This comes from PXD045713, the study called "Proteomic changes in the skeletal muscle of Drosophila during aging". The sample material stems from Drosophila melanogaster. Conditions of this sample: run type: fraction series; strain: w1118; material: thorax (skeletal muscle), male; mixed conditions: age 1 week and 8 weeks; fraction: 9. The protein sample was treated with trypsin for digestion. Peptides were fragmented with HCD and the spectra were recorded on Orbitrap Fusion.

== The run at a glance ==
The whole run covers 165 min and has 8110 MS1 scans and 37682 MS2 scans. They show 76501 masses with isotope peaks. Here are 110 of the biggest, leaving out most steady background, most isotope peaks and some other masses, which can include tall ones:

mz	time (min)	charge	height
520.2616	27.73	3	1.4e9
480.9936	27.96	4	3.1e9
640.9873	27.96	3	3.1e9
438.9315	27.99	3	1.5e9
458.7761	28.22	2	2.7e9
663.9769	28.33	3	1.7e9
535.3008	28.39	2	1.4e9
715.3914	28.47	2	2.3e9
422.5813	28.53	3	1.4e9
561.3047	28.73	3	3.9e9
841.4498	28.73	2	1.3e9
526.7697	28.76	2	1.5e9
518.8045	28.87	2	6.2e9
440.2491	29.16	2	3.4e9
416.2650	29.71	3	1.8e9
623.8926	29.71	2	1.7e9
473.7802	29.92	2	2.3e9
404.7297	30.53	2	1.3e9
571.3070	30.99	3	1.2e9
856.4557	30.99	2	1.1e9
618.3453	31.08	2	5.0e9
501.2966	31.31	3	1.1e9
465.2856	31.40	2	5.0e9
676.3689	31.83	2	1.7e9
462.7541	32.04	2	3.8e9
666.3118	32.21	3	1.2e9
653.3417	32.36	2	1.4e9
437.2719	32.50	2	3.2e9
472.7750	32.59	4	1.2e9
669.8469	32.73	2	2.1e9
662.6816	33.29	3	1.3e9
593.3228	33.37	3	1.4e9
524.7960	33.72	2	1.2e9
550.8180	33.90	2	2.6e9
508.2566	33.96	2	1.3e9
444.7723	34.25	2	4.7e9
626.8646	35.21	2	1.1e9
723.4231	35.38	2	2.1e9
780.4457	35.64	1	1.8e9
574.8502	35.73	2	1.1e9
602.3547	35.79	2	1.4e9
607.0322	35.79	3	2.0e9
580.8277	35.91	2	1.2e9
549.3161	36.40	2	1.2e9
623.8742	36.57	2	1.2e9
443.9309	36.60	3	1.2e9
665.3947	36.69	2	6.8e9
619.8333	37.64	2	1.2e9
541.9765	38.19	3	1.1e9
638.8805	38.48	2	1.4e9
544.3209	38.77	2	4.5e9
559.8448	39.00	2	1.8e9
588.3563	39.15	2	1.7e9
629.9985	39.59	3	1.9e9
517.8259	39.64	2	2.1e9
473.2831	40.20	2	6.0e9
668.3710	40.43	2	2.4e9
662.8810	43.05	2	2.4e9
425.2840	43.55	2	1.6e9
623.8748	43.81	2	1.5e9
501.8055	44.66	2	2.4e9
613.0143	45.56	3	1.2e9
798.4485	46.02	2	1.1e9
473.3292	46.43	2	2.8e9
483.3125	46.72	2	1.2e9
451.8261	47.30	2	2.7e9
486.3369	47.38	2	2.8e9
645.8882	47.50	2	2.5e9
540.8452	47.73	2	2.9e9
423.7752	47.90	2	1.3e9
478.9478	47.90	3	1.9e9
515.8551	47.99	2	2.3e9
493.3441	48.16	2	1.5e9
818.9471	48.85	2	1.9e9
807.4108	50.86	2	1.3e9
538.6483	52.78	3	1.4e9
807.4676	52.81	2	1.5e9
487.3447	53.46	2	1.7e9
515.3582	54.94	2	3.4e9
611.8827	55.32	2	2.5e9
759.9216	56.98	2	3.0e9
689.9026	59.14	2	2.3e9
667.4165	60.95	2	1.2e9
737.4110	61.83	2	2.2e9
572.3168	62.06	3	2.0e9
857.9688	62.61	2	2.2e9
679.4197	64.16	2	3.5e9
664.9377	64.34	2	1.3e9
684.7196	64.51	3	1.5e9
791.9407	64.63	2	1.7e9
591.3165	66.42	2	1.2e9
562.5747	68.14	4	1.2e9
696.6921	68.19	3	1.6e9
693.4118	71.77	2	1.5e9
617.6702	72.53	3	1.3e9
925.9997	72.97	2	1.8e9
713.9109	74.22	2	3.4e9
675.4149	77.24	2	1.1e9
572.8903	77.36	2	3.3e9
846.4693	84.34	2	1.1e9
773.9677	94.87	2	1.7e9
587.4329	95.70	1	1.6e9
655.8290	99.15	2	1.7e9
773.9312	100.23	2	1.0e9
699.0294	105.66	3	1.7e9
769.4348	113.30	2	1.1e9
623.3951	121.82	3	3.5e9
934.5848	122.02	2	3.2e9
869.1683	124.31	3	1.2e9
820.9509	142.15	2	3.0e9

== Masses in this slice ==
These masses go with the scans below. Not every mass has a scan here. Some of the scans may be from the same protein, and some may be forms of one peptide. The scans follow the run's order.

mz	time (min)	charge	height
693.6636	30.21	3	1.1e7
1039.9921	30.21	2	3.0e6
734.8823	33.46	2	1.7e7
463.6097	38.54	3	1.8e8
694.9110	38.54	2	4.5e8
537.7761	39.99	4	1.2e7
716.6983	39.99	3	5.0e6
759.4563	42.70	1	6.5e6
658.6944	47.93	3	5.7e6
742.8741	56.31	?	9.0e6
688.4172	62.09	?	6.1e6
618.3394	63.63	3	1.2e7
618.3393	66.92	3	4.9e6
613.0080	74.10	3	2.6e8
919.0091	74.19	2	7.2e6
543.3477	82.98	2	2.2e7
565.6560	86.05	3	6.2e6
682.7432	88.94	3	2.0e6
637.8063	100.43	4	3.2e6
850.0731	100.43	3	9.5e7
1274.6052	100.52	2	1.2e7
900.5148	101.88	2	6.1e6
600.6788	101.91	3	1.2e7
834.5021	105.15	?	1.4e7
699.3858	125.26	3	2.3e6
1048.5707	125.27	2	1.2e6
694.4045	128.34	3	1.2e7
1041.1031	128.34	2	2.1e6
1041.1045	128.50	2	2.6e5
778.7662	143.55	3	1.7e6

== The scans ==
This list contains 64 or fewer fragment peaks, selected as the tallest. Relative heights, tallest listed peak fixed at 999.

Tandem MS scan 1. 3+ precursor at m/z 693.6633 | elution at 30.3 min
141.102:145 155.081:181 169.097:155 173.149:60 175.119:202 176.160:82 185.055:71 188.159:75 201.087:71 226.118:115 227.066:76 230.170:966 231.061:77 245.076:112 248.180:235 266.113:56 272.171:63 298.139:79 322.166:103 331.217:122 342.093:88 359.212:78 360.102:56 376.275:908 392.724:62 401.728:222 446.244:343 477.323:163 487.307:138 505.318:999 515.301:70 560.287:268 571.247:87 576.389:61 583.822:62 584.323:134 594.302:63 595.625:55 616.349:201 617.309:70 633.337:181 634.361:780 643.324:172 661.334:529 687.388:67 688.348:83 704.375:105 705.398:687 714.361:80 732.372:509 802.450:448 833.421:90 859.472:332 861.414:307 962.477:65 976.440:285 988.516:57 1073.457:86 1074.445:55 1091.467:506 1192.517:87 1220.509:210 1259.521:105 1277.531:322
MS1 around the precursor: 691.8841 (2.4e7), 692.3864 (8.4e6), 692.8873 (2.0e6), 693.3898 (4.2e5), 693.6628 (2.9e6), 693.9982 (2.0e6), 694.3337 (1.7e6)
Ions assigned:
141.102 int. PA-CO
155.081 int. GP
169.097 int. PA
201.087 int. AE
226.118 int. GPA
227.066 int. ED-H2O
230.170 tag ion
231.061 int. DD
245.076 int. ED
298.139 int. PAE
331.217 b1
342.093 int. EDD-H2O
360.102 int. EDD
376.275 y1
392.724 y5-H2O++
401.728 y5++
446.244 b2
487.307 y2-H2O
505.318 y2
560.287 b3
616.349 y3-H2O
633.337 a4
634.361 y3
643.324 b4-H2O
661.334 b4
687.388 y4-H2O
704.375 a5
705.398 y4
714.361 b5-H2O
732.372 b5
802.450 y5
833.421 a6
859.472 y6
861.414 b6
976.440 b7
988.516 y7
1073.457 b8-H2O
1074.445 b8-NH3
1091.467 b8
1192.517 a9
1220.509 b9
1259.521 b10-H2O
1277.531 b10
Call: [+229.1629]-TDNTAEDDEGPAEEK[+229.1629] [secure]
From: Zinc finger protein indra (indra, Q8IRH5)

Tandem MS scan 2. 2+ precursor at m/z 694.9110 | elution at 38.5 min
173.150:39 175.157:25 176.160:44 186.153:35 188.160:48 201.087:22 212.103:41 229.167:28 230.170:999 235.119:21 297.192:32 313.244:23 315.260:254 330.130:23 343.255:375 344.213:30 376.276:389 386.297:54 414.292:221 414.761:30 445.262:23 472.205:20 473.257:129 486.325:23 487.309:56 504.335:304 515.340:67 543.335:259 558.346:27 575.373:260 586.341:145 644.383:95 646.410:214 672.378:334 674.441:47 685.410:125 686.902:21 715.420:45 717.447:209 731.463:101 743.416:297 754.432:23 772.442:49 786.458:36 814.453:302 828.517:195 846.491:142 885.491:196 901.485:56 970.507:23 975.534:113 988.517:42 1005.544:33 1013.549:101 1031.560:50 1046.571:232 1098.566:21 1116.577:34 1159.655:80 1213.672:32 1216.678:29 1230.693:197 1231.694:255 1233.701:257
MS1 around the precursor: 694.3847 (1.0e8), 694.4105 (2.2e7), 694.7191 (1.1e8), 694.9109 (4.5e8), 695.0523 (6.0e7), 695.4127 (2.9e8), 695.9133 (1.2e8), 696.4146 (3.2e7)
Ions assigned:
201.087 int. AE
230.170 tag ion
315.260 a1
330.130 int. AEE
343.255 b1
376.276 y1
386.297 a2
414.292 b2
486.325 y2-H2O
487.309 y2-NH3
504.335 y2
515.340 a3
543.335 b3
558.346 y3-NH3
575.373 y3
644.383 a4
646.410 y4
672.378 b4
715.420 a5
717.447 y5
743.416 b5
786.458 a6
814.453 b6
846.491 y6
885.491 b7
975.534 y7
1013.549 b8
1046.571 y8
Call: [+229.1629]-LAEEAAAQK[+229.1629] [secure]
From: Uncharacterized protein CG45076 (CG45076, C0HK92)
Probable co-eluting peptide: [+229.1629]-NEIVSESQHPGGLQK[+229.1629], charge 3, m/z 694.39; its peaks: b2 473.257, b3 586.341, y4 674.441, b4 685.410, y5 731.463, b5 772.442, y6 828.517, b6 901.485, b7 988.517, b8 1116.577

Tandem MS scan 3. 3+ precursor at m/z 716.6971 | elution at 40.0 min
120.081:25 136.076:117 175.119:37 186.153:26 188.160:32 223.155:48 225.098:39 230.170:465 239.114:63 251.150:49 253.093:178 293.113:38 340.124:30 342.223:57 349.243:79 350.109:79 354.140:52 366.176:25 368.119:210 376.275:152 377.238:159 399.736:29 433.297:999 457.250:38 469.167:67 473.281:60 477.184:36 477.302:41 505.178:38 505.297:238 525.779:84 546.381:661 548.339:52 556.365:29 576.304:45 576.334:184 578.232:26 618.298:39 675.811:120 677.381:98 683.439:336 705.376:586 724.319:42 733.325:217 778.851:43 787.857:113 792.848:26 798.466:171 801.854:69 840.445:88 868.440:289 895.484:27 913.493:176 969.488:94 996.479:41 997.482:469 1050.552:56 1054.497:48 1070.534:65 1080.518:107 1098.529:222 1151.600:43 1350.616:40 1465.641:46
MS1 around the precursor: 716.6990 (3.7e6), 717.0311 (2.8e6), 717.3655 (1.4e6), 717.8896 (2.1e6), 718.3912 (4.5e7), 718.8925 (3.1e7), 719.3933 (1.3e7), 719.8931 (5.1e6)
Ions assigned:
120.081 imm(F)
136.076 imm(Y)
223.155 int. HL-CO
225.098 int. HD-CO
230.170 tag ion
239.114 int. TH
251.150 int. HL
253.093 int. HD
293.113 int. EY
342.223 y4++
349.243 a1
354.140 int. THD
366.176 int. DHL
368.119 int. HDD
376.275 y1
377.238 b1
399.736 y5++
433.297 y2
457.250 y6++
469.167 int. THDD
477.302 a2
505.178 int. HDDH
505.297 b2
525.779 y7++
546.381 y3
548.339 a3
576.304 y8++
576.334 b3
618.298 b8++
675.811 b9++
677.381 a4
683.439 y4
705.376 b4
724.319 b10-H2O++
733.325 b10++
792.848 b11-H2O++
798.466 y5
801.854 b11++
840.445 a5
868.440 b5
895.484 y6-H2O
913.493 y6
969.488 a6
997.482 b6
1050.552 y7
1070.534 a7
1080.518 b7-H2O
1098.529 b7
1151.600 y8
1350.616 b9
1465.641 b10
Call: [+229.1629]-FQAEYETHDDHLGK[+229.1629] [secure]
From: GH15472p (Slc25A46a, Q9VXK8)

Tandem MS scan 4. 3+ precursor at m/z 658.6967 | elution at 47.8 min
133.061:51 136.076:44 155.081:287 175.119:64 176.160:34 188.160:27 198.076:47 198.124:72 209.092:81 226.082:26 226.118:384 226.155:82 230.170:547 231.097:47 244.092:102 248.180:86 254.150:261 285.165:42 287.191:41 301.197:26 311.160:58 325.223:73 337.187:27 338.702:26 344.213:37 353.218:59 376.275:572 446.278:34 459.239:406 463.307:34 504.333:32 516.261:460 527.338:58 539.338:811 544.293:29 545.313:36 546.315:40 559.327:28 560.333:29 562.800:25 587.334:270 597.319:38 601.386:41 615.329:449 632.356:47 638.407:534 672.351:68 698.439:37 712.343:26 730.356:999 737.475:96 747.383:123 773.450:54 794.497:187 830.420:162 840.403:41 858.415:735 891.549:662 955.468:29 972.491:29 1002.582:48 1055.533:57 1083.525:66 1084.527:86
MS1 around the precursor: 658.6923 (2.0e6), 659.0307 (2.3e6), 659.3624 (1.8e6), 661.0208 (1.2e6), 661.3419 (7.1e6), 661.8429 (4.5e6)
Ions assigned:
136.076 imm(Y)
155.081 int. PG
198.124 int. QP-CO
226.118 int. QP
230.170 tag ion
244.092 int. DQ
254.150 int. PGV
287.191 b1
344.213 b2
353.218 int. PGVV
376.275 y1
446.278 y6++
459.239 b3
516.261 b4
539.338 y2
544.293 y13+++
587.334 a5
597.319 b5-H2O
615.329 b5
638.407 y3
712.343 b6-H2O
730.356 b6
737.475 y4
794.497 y5
830.420 a7
840.403 b7-H2O
858.415 b7
891.549 y6
955.468 b8
1002.582 y7-NH3
1055.533 a9
1083.525 b9
1084.527 b9 M+1
Call: [+229.1629]-GGDGVDQPQPGVVYK[+229.1629] [secure]
From: Holocarboxylase synthetase, isoform C (Hcs, A0A0B4LGM5)

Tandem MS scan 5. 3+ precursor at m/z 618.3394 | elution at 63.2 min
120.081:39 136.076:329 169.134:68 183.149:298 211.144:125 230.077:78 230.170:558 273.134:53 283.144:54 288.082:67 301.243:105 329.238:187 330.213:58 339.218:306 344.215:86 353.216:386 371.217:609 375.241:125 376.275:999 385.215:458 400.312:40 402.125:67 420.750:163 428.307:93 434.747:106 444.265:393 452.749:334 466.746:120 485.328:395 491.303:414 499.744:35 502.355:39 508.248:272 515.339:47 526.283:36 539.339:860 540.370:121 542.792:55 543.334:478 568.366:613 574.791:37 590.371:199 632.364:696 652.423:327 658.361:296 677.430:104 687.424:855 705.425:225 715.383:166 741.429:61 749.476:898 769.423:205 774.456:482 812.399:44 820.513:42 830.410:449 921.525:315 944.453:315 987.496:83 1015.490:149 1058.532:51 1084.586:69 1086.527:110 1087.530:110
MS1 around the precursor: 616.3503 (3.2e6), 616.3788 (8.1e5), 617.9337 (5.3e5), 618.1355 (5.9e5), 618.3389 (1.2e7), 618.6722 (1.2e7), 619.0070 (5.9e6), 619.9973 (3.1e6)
Ions assigned:
120.081 imm(F)
136.076 imm(Y)
230.170 tag ion
301.243 a1
329.238 b1
344.215 y4++
376.275 y1
385.215 b5++
400.312 a2
428.307 b2
452.749 y6-NH3++
466.746 b6++
485.328 b3
491.303 y2
542.792 y7++
568.366 b4-CH4SO
574.791 b8-H2O++
590.371 y3
632.364 b4
687.424 y4
705.425 b5-CH4SO
741.429 a5
769.423 b5
774.456 y5
921.525 y6
1084.586 y7
Call: [+229.1629]-VVGM[+15.9949]HYFSPVDK[+229.1629] [secure]
From: Trifunctional enzyme subunit alpha, mitochondrial (Mtpalpha, Q9V397)

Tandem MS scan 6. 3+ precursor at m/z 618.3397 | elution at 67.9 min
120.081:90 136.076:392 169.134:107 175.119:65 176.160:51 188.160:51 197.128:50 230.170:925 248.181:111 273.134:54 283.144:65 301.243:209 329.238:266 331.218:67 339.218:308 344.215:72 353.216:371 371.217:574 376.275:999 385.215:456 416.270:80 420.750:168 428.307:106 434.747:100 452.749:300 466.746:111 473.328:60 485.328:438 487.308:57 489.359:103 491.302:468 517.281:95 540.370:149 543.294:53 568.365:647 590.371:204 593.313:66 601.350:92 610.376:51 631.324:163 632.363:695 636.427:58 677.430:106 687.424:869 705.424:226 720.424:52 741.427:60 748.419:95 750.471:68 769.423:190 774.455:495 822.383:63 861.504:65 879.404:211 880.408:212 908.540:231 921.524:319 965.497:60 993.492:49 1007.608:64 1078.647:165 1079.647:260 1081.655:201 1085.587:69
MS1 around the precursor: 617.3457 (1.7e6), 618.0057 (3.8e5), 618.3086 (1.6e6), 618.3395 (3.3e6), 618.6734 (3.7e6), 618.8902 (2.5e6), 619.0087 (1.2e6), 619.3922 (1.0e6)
The same precursor as scan 5, but 5 min later. The peaks in common include that scan's b6++, y1, y2, y3, y4, y4++, y5 and y6.
Ions assigned:
120.081 imm(F)
136.076 imm(Y)
169.134 int. PV-CO
197.128 int. PV
230.170 tag ion
301.243 a1
329.238 b1
344.215 y4++
376.275 y1
385.215 b5++
428.307 b2
452.749 y6-NH3++
466.746 b6++
485.328 b3
491.302 y2
568.365 b4-CH4SO
590.371 y3
632.363 b4
687.424 y4
705.424 b5-CH4SO
741.427 a5
769.423 b5
774.455 y5
921.524 y6
Call: [+229.1629]-VVGM[+15.9949]HYFSPVDK[+229.1629] [secure]
From: Trifunctional enzyme subunit alpha, mitochondrial (Mtpalpha, Q9V397)

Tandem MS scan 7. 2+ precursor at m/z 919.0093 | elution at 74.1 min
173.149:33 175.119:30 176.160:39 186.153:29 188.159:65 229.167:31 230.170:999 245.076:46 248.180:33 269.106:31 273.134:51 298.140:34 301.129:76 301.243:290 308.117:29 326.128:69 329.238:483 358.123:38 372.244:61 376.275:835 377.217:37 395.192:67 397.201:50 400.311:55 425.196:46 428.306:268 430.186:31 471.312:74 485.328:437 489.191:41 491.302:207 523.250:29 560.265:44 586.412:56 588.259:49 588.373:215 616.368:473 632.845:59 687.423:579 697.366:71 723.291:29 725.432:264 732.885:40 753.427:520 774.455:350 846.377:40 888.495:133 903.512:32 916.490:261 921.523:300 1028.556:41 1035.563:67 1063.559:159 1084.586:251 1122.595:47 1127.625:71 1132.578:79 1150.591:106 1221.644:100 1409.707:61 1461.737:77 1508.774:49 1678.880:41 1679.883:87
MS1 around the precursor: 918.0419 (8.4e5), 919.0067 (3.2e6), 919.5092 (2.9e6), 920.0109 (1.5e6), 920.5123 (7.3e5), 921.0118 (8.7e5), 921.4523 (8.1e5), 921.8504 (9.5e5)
Compared with scan 5, this peptide measures about 15.99 Da lighter. Shared peaks include scan 5's b2, b3, y1, y2, y4, y5, y6 and y7. Shifted by that mass: scan 5's b4 to 616.368, b5 to 753.427.
Ions assigned:
230.170 tag ion
269.106 int. MH
273.134 int. HY-CO
301.129 int. HY
301.243 a1
326.128 int. GMH
329.238 b1
376.275 y1
400.311 a2
425.196 int. VGMH
428.306 b2
485.328 b3
489.191 int. GMHY
491.302 y2
588.373 a4
616.368 b4
687.423 y4
725.432 a5
753.427 b5
774.455 y5
888.495 a6
903.512 y6-H2O
916.490 b6
921.523 y6
1035.563 a7
1063.559 b7
1084.586 y7
1122.595 a8
1132.578 b8-H2O
1150.591 b8
1221.644 y8
1409.707 y10
1461.737 b11
1508.774 y11
Call: [+229.1629]-VVGMHYFSPVDK[+229.1629] [secure]
From: Trifunctional enzyme subunit alpha, mitochondrial (Mtpalpha, Q9V397)

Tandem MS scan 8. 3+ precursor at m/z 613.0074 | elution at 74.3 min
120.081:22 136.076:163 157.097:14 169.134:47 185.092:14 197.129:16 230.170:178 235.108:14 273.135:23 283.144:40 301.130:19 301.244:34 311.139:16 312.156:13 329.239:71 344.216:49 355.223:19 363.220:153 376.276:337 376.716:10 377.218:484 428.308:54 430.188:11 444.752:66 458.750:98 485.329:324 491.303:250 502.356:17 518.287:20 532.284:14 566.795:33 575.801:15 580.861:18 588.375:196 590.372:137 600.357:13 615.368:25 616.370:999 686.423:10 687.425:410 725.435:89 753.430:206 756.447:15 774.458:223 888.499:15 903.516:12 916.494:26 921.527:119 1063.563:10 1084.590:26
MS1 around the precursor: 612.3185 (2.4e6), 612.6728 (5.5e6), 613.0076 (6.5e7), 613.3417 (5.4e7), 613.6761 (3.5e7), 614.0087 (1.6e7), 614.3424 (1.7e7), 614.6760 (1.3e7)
Same neutral mass as scan 7, at another charge and at about the same time. Recurring here: that scan's b6, b7, y1, y2, y4, y5, y6 and y7.
Ions assigned:
120.081 imm(F)
136.076 imm(Y)
157.097 int. VG
169.134 int. PV-CO
185.092 int. SP
197.129 int. PV
230.170 tag ion
235.108 int. FS
273.135 int. HY-CO
283.144 int. YF-CO
301.130 int. HY
301.244 a1
311.139 int. YF
312.156 int. PVD
329.239 b1
344.216 y4++
376.276 y1
377.218 b5++
428.308 b2
458.750 b6++
485.329 b3
491.303 y2
532.284 b7++
566.795 b8-H2O++
575.801 b8++
588.375 a4
590.372 y3
616.370 b4
687.425 y4
725.435 a5
753.430 b5
756.447 y5-H2O
774.458 y5
888.499 a6
903.516 y6-H2O
916.494 b6
921.527 y6
1063.563 b7
1084.590 y7
Call: [+229.1629]-VVGMHYFSPVDK[+229.1629] [secure]
From: Trifunctional enzyme subunit alpha, mitochondrial (Mtpalpha, Q9V397)

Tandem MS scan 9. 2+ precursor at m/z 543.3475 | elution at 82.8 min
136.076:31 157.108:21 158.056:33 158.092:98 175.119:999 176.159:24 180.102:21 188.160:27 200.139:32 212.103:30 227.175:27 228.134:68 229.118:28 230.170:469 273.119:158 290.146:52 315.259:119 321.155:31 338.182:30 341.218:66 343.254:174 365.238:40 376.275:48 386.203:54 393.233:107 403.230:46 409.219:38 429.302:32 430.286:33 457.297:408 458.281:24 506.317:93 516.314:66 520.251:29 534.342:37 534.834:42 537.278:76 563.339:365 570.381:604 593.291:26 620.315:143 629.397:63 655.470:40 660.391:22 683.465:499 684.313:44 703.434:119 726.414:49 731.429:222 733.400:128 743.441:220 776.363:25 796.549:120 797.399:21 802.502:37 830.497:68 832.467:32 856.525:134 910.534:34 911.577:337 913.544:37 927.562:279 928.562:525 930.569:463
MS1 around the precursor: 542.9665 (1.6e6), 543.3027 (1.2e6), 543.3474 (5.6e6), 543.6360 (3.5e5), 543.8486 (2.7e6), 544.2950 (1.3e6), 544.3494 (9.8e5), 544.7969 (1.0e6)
Ions assigned:
157.108 y1-H2O
158.092 y1-NH3
175.119 y1
200.139 int. NI-CO
227.175 int. IL
228.134 int. NI
229.118 int. ID
230.170 tag ion
273.119 y2-NH3
290.146 y2
315.259 a1
341.218 int. NIL
343.254 b1
386.203 y3-NH3
403.230 y3
429.302 a2
457.297 b2
516.314 y4
534.342 prec-H2O++
534.834 prec-NH3++
570.381 b3
629.397 y5
655.470 a4
683.465 b4
726.414 y6-NH3
743.441 y6
796.549 b5
911.577 b6
Call: [+229.1629]-LNILIDR [secure]
From: Phosphatidylinositol-3-phosphatase SAC1 (Sac1, Q9W0I6)
Probable co-eluting peptide: [+229.1629]-YLGPAVLM[+15.9949]QAYR, charge 3, m/z 542.97; its peaks: y2 338.182, y3 409.219, b2 506.317, y4 537.278, b3 563.339, b4 660.391, y5 684.313, b5 731.429, y6 797.399, b6 830.497

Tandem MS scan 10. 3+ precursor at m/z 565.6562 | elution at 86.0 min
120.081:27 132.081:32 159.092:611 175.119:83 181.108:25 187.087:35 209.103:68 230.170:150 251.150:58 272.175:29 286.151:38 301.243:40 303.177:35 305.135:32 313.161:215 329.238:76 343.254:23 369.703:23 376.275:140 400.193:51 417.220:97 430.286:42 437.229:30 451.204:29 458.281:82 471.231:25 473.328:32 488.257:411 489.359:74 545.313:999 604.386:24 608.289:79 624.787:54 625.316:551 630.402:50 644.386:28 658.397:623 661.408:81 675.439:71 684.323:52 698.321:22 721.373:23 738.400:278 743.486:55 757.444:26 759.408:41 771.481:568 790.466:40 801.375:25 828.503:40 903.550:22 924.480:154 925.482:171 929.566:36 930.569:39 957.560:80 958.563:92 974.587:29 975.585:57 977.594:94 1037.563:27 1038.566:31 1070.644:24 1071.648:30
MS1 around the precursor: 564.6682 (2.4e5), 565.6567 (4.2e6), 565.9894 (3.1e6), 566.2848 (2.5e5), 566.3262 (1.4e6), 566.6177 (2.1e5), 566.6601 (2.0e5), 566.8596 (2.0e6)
Ions assigned:
159.092 imm(W)
175.119 y1
181.108 int. HA-CO
209.103 int. HA
230.170 tag ion
251.150 int. LH
286.151 y2-NH3
301.243 a1
303.177 y2
313.161 y5++
329.238 b1
369.703 y6++
400.193 y3-NH3
417.220 y3
430.286 b2
437.229 int. WLH
451.204 int. HANQ
471.231 y4-NH3
488.257 y4
545.313 b3
608.289 y5-NH3
625.316 y5
630.402 a4
658.397 b4
721.373 y6-NH3
738.400 y6
743.486 a5
771.481 b5
924.480 y7
925.482 y7 M+1
929.566 a6
930.569 a6 M+1
957.560 b6
958.563 b6 M+1
1037.563 y8
1038.566 y8 M+1
1070.644 b7
1071.648 b7 M+1
Call: [+229.1629]-VTDILWLHANQR [secure]
From: Holocarboxylase synthetase, isoform C (Hcs, A0A0B4LGM5)

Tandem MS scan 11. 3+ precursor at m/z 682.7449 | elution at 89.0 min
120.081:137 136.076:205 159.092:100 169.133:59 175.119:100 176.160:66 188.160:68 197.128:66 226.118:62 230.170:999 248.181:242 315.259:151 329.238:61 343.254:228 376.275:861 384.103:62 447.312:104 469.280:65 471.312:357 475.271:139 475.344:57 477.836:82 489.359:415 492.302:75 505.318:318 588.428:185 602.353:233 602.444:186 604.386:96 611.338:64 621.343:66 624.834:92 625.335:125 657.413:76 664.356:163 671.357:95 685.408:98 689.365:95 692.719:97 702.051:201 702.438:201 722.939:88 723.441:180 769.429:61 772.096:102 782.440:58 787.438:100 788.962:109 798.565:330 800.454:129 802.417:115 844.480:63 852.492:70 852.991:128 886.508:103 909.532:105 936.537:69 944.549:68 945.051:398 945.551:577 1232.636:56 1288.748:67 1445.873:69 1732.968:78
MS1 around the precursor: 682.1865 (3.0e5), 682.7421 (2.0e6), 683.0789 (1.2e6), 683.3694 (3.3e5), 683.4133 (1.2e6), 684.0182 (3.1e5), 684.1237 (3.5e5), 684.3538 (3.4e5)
Ions assigned:
136.076 imm(Y)
230.170 tag ion
315.259 a1
343.254 b1
376.275 y1
471.312 b2
477.836 y6++
489.359 y2
602.353 b3
602.444 y3
624.834 b8++
625.335 b8++ M+1
664.356 b9-H2O++
722.939 y10++
782.440 b5-H2O
798.565 y5
800.454 b5
852.492 y12++
852.991 y12++ M+1
Call: [+229.1629]-LQMPTYERPVILK[+229.1629] [secure]
From: GH14155p (Nepl14, Q9VCU2)

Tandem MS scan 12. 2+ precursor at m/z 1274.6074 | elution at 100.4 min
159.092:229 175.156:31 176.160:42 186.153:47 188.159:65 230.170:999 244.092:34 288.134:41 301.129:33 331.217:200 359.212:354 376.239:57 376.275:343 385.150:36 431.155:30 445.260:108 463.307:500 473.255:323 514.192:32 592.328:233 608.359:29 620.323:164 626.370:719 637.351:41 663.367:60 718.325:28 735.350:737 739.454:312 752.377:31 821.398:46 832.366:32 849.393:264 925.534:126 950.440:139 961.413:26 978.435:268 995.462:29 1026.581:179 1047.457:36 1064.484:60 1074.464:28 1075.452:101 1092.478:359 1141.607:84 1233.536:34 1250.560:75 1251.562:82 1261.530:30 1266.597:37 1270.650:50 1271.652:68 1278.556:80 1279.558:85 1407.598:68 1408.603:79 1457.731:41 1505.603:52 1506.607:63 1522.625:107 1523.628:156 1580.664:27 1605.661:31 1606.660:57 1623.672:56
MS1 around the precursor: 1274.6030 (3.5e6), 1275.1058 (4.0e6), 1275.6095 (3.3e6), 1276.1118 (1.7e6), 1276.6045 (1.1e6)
Ions assigned:
159.092 imm(W)
230.170 tag ion
244.092 int. NE
288.134 int. TW
301.129 int. NW
331.217 a1
359.212 b1
376.275 y1
431.155 int. WED
445.260 a2
463.307 y2
473.255 b2
592.328 a3
608.359 y3-H2O
620.323 b3
626.370 y3
718.325 b4-NH3
735.350 b4
739.454 y4
821.398 a5
832.366 b5-NH3
849.393 b5
925.534 y5
950.440 a6
961.413 b6-NH3
978.435 b6
1026.581 y6
1064.484 a7
1074.464 b7-H2O
1075.452 b7-NH3
1092.478 b7
1141.607 y7
1250.560 a8
1251.562 a8 M+1
1261.530 b8-NH3
1270.650 y8
1271.652 y8 M+1
1278.556 b8
1279.558 b8 M+1
1407.598 b9
1408.603 b9 M+1
1505.603 b10-NH3
1506.607 b10-NH3 M+1
1522.625 b10
1523.628 b10 M+1
1605.661 b11-H2O
1606.660 b11-NH3
1623.672 b11
Call: [+229.1629]-ENFDNENWEDTWIYSK[+229.1629] [secure]
From: Calreticulin (Calr, P29413)

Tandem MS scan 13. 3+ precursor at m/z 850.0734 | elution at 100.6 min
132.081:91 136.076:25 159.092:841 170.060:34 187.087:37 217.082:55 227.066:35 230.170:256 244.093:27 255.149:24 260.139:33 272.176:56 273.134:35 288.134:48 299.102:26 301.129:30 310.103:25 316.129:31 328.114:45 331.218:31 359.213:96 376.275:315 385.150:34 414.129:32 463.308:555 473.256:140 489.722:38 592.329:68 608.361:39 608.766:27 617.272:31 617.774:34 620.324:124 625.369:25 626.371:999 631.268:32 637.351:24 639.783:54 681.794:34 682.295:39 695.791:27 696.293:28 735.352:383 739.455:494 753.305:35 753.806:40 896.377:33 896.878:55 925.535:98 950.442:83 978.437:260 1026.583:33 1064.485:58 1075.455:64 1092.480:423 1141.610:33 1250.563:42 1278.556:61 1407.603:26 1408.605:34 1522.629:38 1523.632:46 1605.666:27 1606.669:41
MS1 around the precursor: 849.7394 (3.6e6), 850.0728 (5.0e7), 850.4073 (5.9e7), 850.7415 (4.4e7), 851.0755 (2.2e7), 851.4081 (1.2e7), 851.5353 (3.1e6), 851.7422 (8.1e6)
The same neutral mass as scan 12, in a different charge state and at about the same time. Recurring here: scan 12's b10, y1, y2, y3, y4, y5, y6 and y7.
Ions assigned:
136.076 imm(Y)
159.092 imm(W)
217.082 int. DT
230.170 tag ion
244.093 int. NE
260.139 int. TW-CO
273.134 int. NW-CO
288.134 int. TW
301.129 int. NW
316.129 int. WE
331.218 a1
359.213 b1
376.275 y1
463.308 y2
473.256 b2
592.329 a3
608.361 y3-H2O
620.324 b3
626.371 y3
735.352 b4
739.455 y4
925.535 y5
950.442 a6
978.437 b6
1026.583 y6
1064.485 a7
1075.455 b7-NH3
1092.480 b7
1141.610 y7
1250.563 a8
1278.556 b8
1407.603 b9
1408.605 b9 M+1
1522.629 b10
1523.632 b10 M+1
1605.666 b11-H2O
1606.669 b11-H2O M+1
Call: [+229.1629]-ENFDNENWEDTWIYSK[+229.1629] [secure]
From: Calreticulin (Calr, P29413)

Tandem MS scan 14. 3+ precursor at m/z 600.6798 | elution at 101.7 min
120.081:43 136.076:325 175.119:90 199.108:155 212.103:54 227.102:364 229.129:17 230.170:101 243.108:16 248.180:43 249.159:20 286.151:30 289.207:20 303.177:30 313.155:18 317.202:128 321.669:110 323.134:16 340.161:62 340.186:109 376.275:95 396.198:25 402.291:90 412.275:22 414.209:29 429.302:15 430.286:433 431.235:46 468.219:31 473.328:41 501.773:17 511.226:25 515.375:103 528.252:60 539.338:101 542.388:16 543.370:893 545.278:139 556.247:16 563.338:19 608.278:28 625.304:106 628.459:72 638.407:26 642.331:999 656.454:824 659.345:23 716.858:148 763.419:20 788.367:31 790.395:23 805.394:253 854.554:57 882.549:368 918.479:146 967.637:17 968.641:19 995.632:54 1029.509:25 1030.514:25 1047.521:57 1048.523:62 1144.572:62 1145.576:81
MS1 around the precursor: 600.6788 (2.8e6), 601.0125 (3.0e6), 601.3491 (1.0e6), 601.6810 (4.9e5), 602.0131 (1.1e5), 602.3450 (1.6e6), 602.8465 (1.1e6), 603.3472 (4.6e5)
Ions assigned:
136.076 imm(Y)
175.119 y1
199.108 int. PE-CO
212.103 int. PN
227.102 int. PE
230.170 tag ion
243.108 int. NQ
286.151 y2-NH3
289.207 a1
303.177 y2
313.155 y5-NH3++
317.202 b1
321.669 y5++
340.161 int. PNQ
340.186 int. LPE
402.291 a2
412.275 b2-H2O
414.209 y3-NH3
430.286 b2
431.235 y3
468.219 int. PNQQ
515.375 a3
528.252 y4-NH3
543.370 b3
545.278 y4
625.304 y5-NH3
628.459 a4
642.331 y5
656.454 b4
788.367 y6-NH3
805.394 y6
854.554 a6
882.549 b6
918.479 y7
967.637 a7
968.641 a7 M+1
995.632 b7
1029.509 y8-H2O
1030.514 y8-H2O M+1
1047.521 y8
1048.523 y8 M+1
1144.572 y9
1145.576 y9 M+1
Call: [+229.1629]-SLLLPELYPNQQR [secure]
From: Geranylgeranyl transferase type-2 subunit alpha (RabGGTa, Q9VN77)

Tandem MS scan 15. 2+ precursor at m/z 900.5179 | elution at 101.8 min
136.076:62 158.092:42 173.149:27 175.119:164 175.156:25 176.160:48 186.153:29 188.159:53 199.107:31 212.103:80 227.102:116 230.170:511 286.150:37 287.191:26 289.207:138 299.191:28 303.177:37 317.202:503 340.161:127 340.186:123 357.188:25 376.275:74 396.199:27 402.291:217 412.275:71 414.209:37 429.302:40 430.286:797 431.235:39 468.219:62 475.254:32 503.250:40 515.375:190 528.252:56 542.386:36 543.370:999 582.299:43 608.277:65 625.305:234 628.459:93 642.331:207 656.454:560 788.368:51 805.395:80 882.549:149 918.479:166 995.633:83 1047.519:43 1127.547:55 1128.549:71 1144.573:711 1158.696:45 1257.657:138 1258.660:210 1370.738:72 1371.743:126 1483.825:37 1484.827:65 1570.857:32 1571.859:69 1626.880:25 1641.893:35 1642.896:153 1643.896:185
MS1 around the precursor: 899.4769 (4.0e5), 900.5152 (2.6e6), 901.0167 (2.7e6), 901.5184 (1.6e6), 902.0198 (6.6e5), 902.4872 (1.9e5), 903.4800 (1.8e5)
The same neutral mass as scan 14, at another charge and at about the same time. Recurring here: scan 14's y1, y2, y3, y5, y6, y7, y8 and y9.
Ions assigned:
136.076 imm(Y)
158.092 y1-NH3
175.119 y1
199.107 int. PE-CO
212.103 int. PN
227.102 int. PE
230.170 tag ion
286.150 y2-NH3
289.207 a1
303.177 y2
317.202 b1
340.161 int. PNQ
340.186 int. LPE
402.291 a2
412.275 b2-H2O
414.209 y3-NH3
430.286 b2
431.235 y3
468.219 int. PNQQ
503.250 int. PELY
515.375 a3
528.252 y4-NH3
543.370 b3
625.305 y5-NH3
628.459 a4
642.331 y5
656.454 b4
788.368 y6-NH3
805.395 y6
882.549 b6
918.479 y7
995.633 b7
1047.519 y8
1127.547 y9-NH3
1128.549 y9-NH3 M+1
1144.573 y9
1158.696 b8
1257.657 y10
1258.660 y10 M+1
1370.738 y11
1483.825 y12
1484.827 y12 M+1
Call: [+229.1629]-SLLLPELYPNQQR [secure]
From: Geranylgeranyl transferase type-2 subunit alpha (RabGGTa, Q9VN77)

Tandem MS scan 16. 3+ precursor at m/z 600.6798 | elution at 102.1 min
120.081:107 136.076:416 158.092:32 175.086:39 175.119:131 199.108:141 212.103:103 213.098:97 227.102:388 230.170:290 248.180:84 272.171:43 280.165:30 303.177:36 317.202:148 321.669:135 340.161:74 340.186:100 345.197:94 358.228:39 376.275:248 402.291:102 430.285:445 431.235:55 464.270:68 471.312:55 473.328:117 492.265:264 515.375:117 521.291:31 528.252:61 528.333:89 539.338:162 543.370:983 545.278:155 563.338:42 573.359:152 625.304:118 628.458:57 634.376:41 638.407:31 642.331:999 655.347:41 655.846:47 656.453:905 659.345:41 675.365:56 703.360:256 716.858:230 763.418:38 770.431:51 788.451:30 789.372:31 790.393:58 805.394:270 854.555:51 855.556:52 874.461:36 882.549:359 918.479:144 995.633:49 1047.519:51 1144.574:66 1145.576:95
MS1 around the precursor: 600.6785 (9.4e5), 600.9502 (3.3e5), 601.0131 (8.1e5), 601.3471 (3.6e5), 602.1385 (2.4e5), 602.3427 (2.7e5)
The same precursor as scan 14 and at about the same time. Recurring here: that scan's y3, y4, y5, y5++, y6, y7, y8 and y9.
Ions assigned:
136.076 imm(Y)
158.092 y1-NH3
175.119 y1
199.108 int. PE-CO
212.103 int. PN
227.102 int. PE
230.170 tag ion
303.177 y2
317.202 b1
321.669 y5++
340.161 int. PNQ
340.186 int. LPE
402.291 a2
430.285 b2
431.235 y3
515.375 a3
528.252 y4-NH3
543.370 b3
545.278 y4
625.304 y5-NH3
628.458 a4
642.331 y5
656.453 b4
805.394 y6
854.555 a6
855.556 a6 M+1
882.549 b6
918.479 y7
995.633 b7
1047.519 y8
1144.574 y9
Call: [+229.1629]-SLLLPELYPNQQR [secure]
From: Geranylgeranyl transferase type-2 subunit alpha (RabGGTa, Q9VN77)

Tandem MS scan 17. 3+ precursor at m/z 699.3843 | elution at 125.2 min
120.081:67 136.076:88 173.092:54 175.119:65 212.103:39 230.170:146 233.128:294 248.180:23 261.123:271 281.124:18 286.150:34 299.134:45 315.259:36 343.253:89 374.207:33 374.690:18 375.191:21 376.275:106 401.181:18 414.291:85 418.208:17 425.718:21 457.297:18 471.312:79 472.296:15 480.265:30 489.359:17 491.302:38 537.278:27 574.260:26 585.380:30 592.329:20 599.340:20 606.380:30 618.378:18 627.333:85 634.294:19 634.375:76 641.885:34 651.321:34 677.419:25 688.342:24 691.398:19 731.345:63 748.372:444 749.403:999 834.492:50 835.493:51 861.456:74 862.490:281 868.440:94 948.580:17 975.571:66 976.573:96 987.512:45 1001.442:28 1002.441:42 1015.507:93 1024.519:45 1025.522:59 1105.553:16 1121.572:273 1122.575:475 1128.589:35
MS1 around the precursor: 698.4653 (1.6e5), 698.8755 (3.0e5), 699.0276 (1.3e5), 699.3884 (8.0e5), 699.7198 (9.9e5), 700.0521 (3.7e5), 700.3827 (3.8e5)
Ions assigned:
120.081 imm(F)
136.076 imm(Y)
175.119 y1
212.103 int. PN
230.170 tag ion
233.128 int. PY-CO
261.123 int. PY
281.124 int. PNS-H2O
286.150 y2-NH3
299.134 int. PNS
315.259 a1
343.253 b1
374.207 int. IPY
374.690 y6++
414.291 b2
471.312 b3
537.278 y4
574.260 int. PNSFQ
606.380 a4
634.294 y5-NH3
634.375 b4
651.321 y5
731.345 y6-NH3
748.372 y6
749.403 b5
834.492 a6
835.493 a6 M+1
861.456 y7
862.490 b6
868.440 y15-H2O++
975.571 b7
1024.519 y8
1121.572 y9
Call: [+229.1629]-LAGYDIIPYIPNSFQR [secure]
From: Phosphatidylinositol-3-phosphatase SAC1 (Sac1, Q9W0I6)

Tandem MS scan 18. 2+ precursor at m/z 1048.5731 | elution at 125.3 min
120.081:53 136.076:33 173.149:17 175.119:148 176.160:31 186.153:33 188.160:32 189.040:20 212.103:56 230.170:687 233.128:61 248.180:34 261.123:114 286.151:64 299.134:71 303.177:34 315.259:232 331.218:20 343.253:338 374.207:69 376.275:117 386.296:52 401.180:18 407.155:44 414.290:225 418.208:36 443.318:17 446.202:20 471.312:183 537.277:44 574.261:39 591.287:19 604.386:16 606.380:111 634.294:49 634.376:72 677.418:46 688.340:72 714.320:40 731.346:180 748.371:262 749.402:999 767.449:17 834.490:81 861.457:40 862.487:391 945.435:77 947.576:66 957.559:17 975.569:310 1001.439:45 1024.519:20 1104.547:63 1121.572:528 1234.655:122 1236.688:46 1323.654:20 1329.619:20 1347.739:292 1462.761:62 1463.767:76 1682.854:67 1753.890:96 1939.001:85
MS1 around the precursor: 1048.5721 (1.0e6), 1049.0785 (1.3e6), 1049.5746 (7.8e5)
Same neutral mass as scan 17, at another charge and at about the same time. The peaks in common include scan 17's b6, b7, y1, y4, y6, y7, y8 and y9.
Ions assigned:
120.081 imm(F)
136.076 imm(Y)
175.119 y1
212.103 int. PN
230.170 tag ion
233.128 int. PY-CO
261.123 int. PY
286.151 y2-NH3
299.134 int. PNS
303.177 y2
315.259 a1
343.253 b1
374.207 int. IPY
386.296 a2
407.155 int. AGYD
414.290 b2
443.318 a3
446.202 int. PNSF
471.312 b3
537.277 y4
574.261 int. PNSFQ
606.380 a4
634.294 y5-NH3
634.376 b4
731.346 y6-NH3
748.371 y6
749.402 b5
834.490 a6
861.457 y7
862.487 b6
947.576 a7
957.559 b7-H2O
975.569 b7
1024.519 y8
1104.547 y9-NH3
1121.572 y9
1234.655 y10
1347.739 y11
1462.761 y12
1463.767 y12 M+1
1682.854 y14
1753.890 y15
Call: [+229.1629]-LAGYDIIPYIPNSFQR [secure]
From: Phosphatidylinositol-3-phosphatase SAC1 (Sac1, Q9W0I6)

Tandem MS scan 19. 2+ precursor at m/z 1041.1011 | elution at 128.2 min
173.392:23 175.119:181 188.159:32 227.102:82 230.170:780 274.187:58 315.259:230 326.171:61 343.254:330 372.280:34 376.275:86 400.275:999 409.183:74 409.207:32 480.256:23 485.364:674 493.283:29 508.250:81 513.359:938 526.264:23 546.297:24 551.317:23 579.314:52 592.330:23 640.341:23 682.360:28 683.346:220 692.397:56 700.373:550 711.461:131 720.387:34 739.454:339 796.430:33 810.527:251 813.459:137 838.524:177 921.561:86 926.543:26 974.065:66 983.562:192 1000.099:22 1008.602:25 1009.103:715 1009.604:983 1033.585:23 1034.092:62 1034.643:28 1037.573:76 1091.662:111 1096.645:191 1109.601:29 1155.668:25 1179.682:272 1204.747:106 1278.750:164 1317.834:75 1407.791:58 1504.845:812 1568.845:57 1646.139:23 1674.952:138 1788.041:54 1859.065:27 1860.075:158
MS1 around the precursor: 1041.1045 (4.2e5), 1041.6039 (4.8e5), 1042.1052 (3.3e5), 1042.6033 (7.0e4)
Ions assigned:
175.119 y1
227.102 int. PE
230.170 tag ion
274.187 y2
315.259 a1
326.171 int. PEV
343.254 b1
372.280 a2
400.275 b2
485.364 a3
513.359 b3
546.297 y6
682.360 y8-H2O
683.346 y8-NH3
700.373 y8
711.461 a5
739.454 b5
796.430 y9-NH3
810.527 a6
813.459 y9
838.524 b6
921.561 b7-CH4SO
926.543 y10
983.562 y11
1009.103 prec-CH4SO++
1009.604 prec-CH4SO++ M+1
1034.643 b8-CH4SO
1091.662 b9-CH4SO
1096.645 y12
1155.668 b9
1179.682 y13-CH4SO
1204.747 b10-CH4SO
1278.750 y14-CH4SO
1317.834 b11-CH4SO
1407.791 y15-CH4SO
1504.845 y16-CH4SO
1568.845 y16
1674.952 y18-CH4SO
Call: [+229.1629]-LGLPEVM[+15.9949]LGLLPGGGGTVR [secure]
From: Trifunctional enzyme subunit alpha, mitochondrial (Mtpalpha, Q9V397)

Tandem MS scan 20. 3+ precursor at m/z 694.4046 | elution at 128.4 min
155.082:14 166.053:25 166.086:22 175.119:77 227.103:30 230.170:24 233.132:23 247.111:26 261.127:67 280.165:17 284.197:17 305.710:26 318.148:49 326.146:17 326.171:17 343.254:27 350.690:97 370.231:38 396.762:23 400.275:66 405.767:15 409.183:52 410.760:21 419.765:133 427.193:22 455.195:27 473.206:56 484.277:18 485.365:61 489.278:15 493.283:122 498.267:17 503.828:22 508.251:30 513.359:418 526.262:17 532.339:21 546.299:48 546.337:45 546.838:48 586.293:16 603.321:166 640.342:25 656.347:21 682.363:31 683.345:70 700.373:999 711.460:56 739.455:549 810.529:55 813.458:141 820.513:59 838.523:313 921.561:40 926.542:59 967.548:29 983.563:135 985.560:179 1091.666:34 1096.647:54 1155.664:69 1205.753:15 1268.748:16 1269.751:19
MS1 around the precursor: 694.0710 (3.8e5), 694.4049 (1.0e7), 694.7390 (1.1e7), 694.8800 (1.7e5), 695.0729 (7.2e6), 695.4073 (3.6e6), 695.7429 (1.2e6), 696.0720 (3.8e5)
The same neutral mass as scan 19, at another charge and at about the same time. Shared peaks include that scan's b9, y1, y6, y8, y9, y10, y11 and y12.
Ions assigned:
155.082 int. PG
175.119 y1
227.103 int. PE
230.170 tag ion
233.132 int. M[+15.9949]L-CO
247.111 int. VM[+15.9949]
261.127 int. M[+15.9949]L
284.197 int. LGL
318.148 int. M[+15.9949]LG
326.146 int. PGGGG
326.171 int. PEV
343.254 b1
350.690 y8++
400.275 b2
427.193 int. PGGGGT
473.206 int. PEVM[+15.9949]
485.365 a3
489.278 y5
513.359 b3
546.299 y6
586.293 y7-NH3
603.321 y7
682.363 y8-H2O
683.345 y8-NH3
700.373 y8
711.460 a5
739.455 b5
810.529 a6
813.458 y9
820.513 b6-H2O
838.523 b6
921.561 b7-CH4SO
926.542 y10
967.548 b7-H2O
983.563 y11
985.560 b7
1091.666 b9-CH4SO
1096.647 y12
1155.664 b9
1268.748 b10
1269.751 b10 M+1
Call: [+229.1629]-LGLPEVM[+15.9949]LGLLPGGGGTVR [secure]
From: Trifunctional enzyme subunit alpha, mitochondrial (Mtpalpha, Q9V397)

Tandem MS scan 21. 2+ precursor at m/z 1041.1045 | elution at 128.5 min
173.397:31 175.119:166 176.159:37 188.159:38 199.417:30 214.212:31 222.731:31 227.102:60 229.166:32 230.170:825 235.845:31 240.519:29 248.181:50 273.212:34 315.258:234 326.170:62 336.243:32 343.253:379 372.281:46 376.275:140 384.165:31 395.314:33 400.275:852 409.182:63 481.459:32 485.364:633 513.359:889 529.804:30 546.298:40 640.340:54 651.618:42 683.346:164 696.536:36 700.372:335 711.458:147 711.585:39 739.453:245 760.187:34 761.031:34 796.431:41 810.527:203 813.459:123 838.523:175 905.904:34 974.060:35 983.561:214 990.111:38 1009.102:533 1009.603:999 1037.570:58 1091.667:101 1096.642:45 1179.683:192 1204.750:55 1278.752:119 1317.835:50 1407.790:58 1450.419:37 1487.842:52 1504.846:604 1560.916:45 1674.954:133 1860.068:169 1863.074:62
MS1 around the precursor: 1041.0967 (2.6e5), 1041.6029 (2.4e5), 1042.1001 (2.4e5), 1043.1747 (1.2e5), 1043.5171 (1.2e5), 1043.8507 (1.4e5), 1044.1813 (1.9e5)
Same neutral mass as scan 20, at another charge and at about the same time. Recurring here: scan 20's b5, b6, y1, y6, y8, y9, y11 and y12.
Ions assigned:
175.119 y1
227.102 int. PE
230.170 tag ion
315.258 a1
326.170 int. PEV
343.253 b1
372.281 a2
400.275 b2
485.364 a3
513.359 b3
546.298 y6
683.346 y8-NH3
700.372 y8
711.458 a5
739.453 b5
796.431 y9-NH3
810.527 a6
813.459 y9
838.523 b6
983.561 y11
1009.102 prec-CH4SO++
1009.603 prec-CH4SO++ M+1
1091.667 b9-CH4SO
1096.642 y12
1179.683 y13-CH4SO
1204.750 b10-CH4SO
1278.752 y14-CH4SO
1317.835 b11-CH4SO
1407.790 y15-CH4SO
1504.846 y16-CH4SO
1674.954 y18-CH4SO
Call: [+229.1629]-LGLPEVM[+15.9949]LGLLPGGGGTVR [secure]
From: Trifunctional enzyme subunit alpha, mitochondrial (Mtpalpha, Q9V397)

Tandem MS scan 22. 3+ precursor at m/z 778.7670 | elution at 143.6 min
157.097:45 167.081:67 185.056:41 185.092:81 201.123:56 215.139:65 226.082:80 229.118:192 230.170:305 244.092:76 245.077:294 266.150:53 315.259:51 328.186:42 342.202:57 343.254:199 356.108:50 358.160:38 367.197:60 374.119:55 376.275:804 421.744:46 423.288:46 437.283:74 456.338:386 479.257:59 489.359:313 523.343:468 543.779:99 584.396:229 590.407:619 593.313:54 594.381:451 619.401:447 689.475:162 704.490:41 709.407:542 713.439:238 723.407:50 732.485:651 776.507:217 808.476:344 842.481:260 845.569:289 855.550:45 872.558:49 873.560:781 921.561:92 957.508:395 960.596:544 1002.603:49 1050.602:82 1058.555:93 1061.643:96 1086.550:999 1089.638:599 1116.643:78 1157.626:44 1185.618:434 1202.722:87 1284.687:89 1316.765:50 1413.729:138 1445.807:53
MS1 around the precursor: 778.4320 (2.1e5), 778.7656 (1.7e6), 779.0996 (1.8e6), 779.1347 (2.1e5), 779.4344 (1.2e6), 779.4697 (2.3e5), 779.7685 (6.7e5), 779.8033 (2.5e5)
Ions assigned:
201.123 int. EV-CO
229.118 int. EV
230.170 tag ion
245.077 int. ED
315.259 a1
328.186 int. EVV
342.202 int. VEI
343.254 b1
356.108 int. EED-H2O
374.119 int. EED
376.275 y1
456.338 b2
523.343 y2
584.396 b3
594.381 y3
709.407 y4
713.439 b4
808.476 y5
842.481 b5
921.561 y6
957.508 b6
1050.602 y7
1058.555 a7
1086.550 b7
1157.626 a8
1185.618 b8
1284.687 b9
1413.729 b10
Call: [+229.1629]-ILQEEDEVVEIVDAFK[+229.1629] [secure]
From: Zinc finger protein indra (indra, Q8IRH5)

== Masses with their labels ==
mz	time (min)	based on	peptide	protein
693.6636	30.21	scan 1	[+229.1629]-TDNTAEDDEGPAEEK[+229.1629]	indra
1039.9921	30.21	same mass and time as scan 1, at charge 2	[+229.1629]-TDNTAEDDEGPAEEK[+229.1629]	indra
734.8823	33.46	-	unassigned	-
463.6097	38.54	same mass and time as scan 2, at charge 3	[+229.1629]-LAEEAAAQK[+229.1629]	CG45076
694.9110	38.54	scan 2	[+229.1629]-LAEEAAAQK[+229.1629]	CG45076
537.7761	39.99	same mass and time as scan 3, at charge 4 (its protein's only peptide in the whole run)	[+229.1629]-FQAEYETHDDHLGK[+229.1629]	Slc25A46a (rests on one peptide)
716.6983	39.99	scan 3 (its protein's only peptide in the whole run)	[+229.1629]-FQAEYETHDDHLGK[+229.1629]	Slc25A46a (rests on one peptide)
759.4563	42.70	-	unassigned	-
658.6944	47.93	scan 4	[+229.1629]-GGDGVDQPQPGVVYK[+229.1629]	Hcs
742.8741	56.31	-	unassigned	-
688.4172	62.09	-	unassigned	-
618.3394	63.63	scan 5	[+229.1629]-VVGM[+15.9949]HYFSPVDK[+229.1629]	Mtpalpha
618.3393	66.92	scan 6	[+229.1629]-VVGM[+15.9949]HYFSPVDK[+229.1629]	Mtpalpha
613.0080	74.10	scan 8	[+229.1629]-VVGMHYFSPVDK[+229.1629]	Mtpalpha
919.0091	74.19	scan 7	[+229.1629]-VVGMHYFSPVDK[+229.1629]	Mtpalpha
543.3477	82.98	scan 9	[+229.1629]-LNILIDR	Sac1
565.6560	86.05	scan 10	[+229.1629]-VTDILWLHANQR	Hcs
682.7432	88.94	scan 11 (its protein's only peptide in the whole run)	[+229.1629]-LQMPTYERPVILK[+229.1629]	Nepl14 (rests on one peptide)
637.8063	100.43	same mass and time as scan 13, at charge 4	[+229.1629]-ENFDNENWEDTWIYSK[+229.1629]	Calr
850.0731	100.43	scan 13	[+229.1629]-ENFDNENWEDTWIYSK[+229.1629]	Calr
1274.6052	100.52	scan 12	[+229.1629]-ENFDNENWEDTWIYSK[+229.1629]	Calr
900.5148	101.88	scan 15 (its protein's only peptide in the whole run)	[+229.1629]-SLLLPELYPNQQR	RabGGTa (rests on one peptide)
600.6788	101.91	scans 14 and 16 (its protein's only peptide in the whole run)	[+229.1629]-SLLLPELYPNQQR	RabGGTa (rests on one peptide)
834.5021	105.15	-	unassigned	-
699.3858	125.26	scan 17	[+229.1629]-LAGYDIIPYIPNSFQR	Sac1
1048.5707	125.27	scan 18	[+229.1629]-LAGYDIIPYIPNSFQR	Sac1
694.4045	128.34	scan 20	[+229.1629]-LGLPEVM[+15.9949]LGLLPGGGGTVR	Mtpalpha
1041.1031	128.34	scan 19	[+229.1629]-LGLPEVM[+15.9949]LGLLPGGGGTVR	Mtpalpha
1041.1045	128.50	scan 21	[+229.1629]-LGLPEVM[+15.9949]LGLLPGGGGTVR	Mtpalpha
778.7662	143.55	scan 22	[+229.1629]-ILQEEDEVVEIVDAFK[+229.1629]	indra

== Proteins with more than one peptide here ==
- Scans 1 and 22: 2 peptides of Zinc finger protein indra (indra, Q8IRH5). These scans cover residues 527-557 of its 733 residues.
- Scans 4 and 10: 2 peptides of Holocarboxylase synthetase, isoform C (Hcs, A0A0B4LGM5). These scans cover residues 65-76 and 695-709 of its 1047 residues.
- Scans 5, 6, 7, 8, 19, 20 and 21: 2 peptides of Trifunctional enzyme subunit alpha, mitochondrial (Mtpalpha, Q9V397). These scans cover residues 180-198 and 506-517 of its 783 residues.
- Scans 9, 17 and 18: 2 peptides of Phosphatidylinositol-3-phosphatase SAC1 (Sac1, Q9W0I6). These scans cover residues 96-111 and 351-357 of its 592 residues.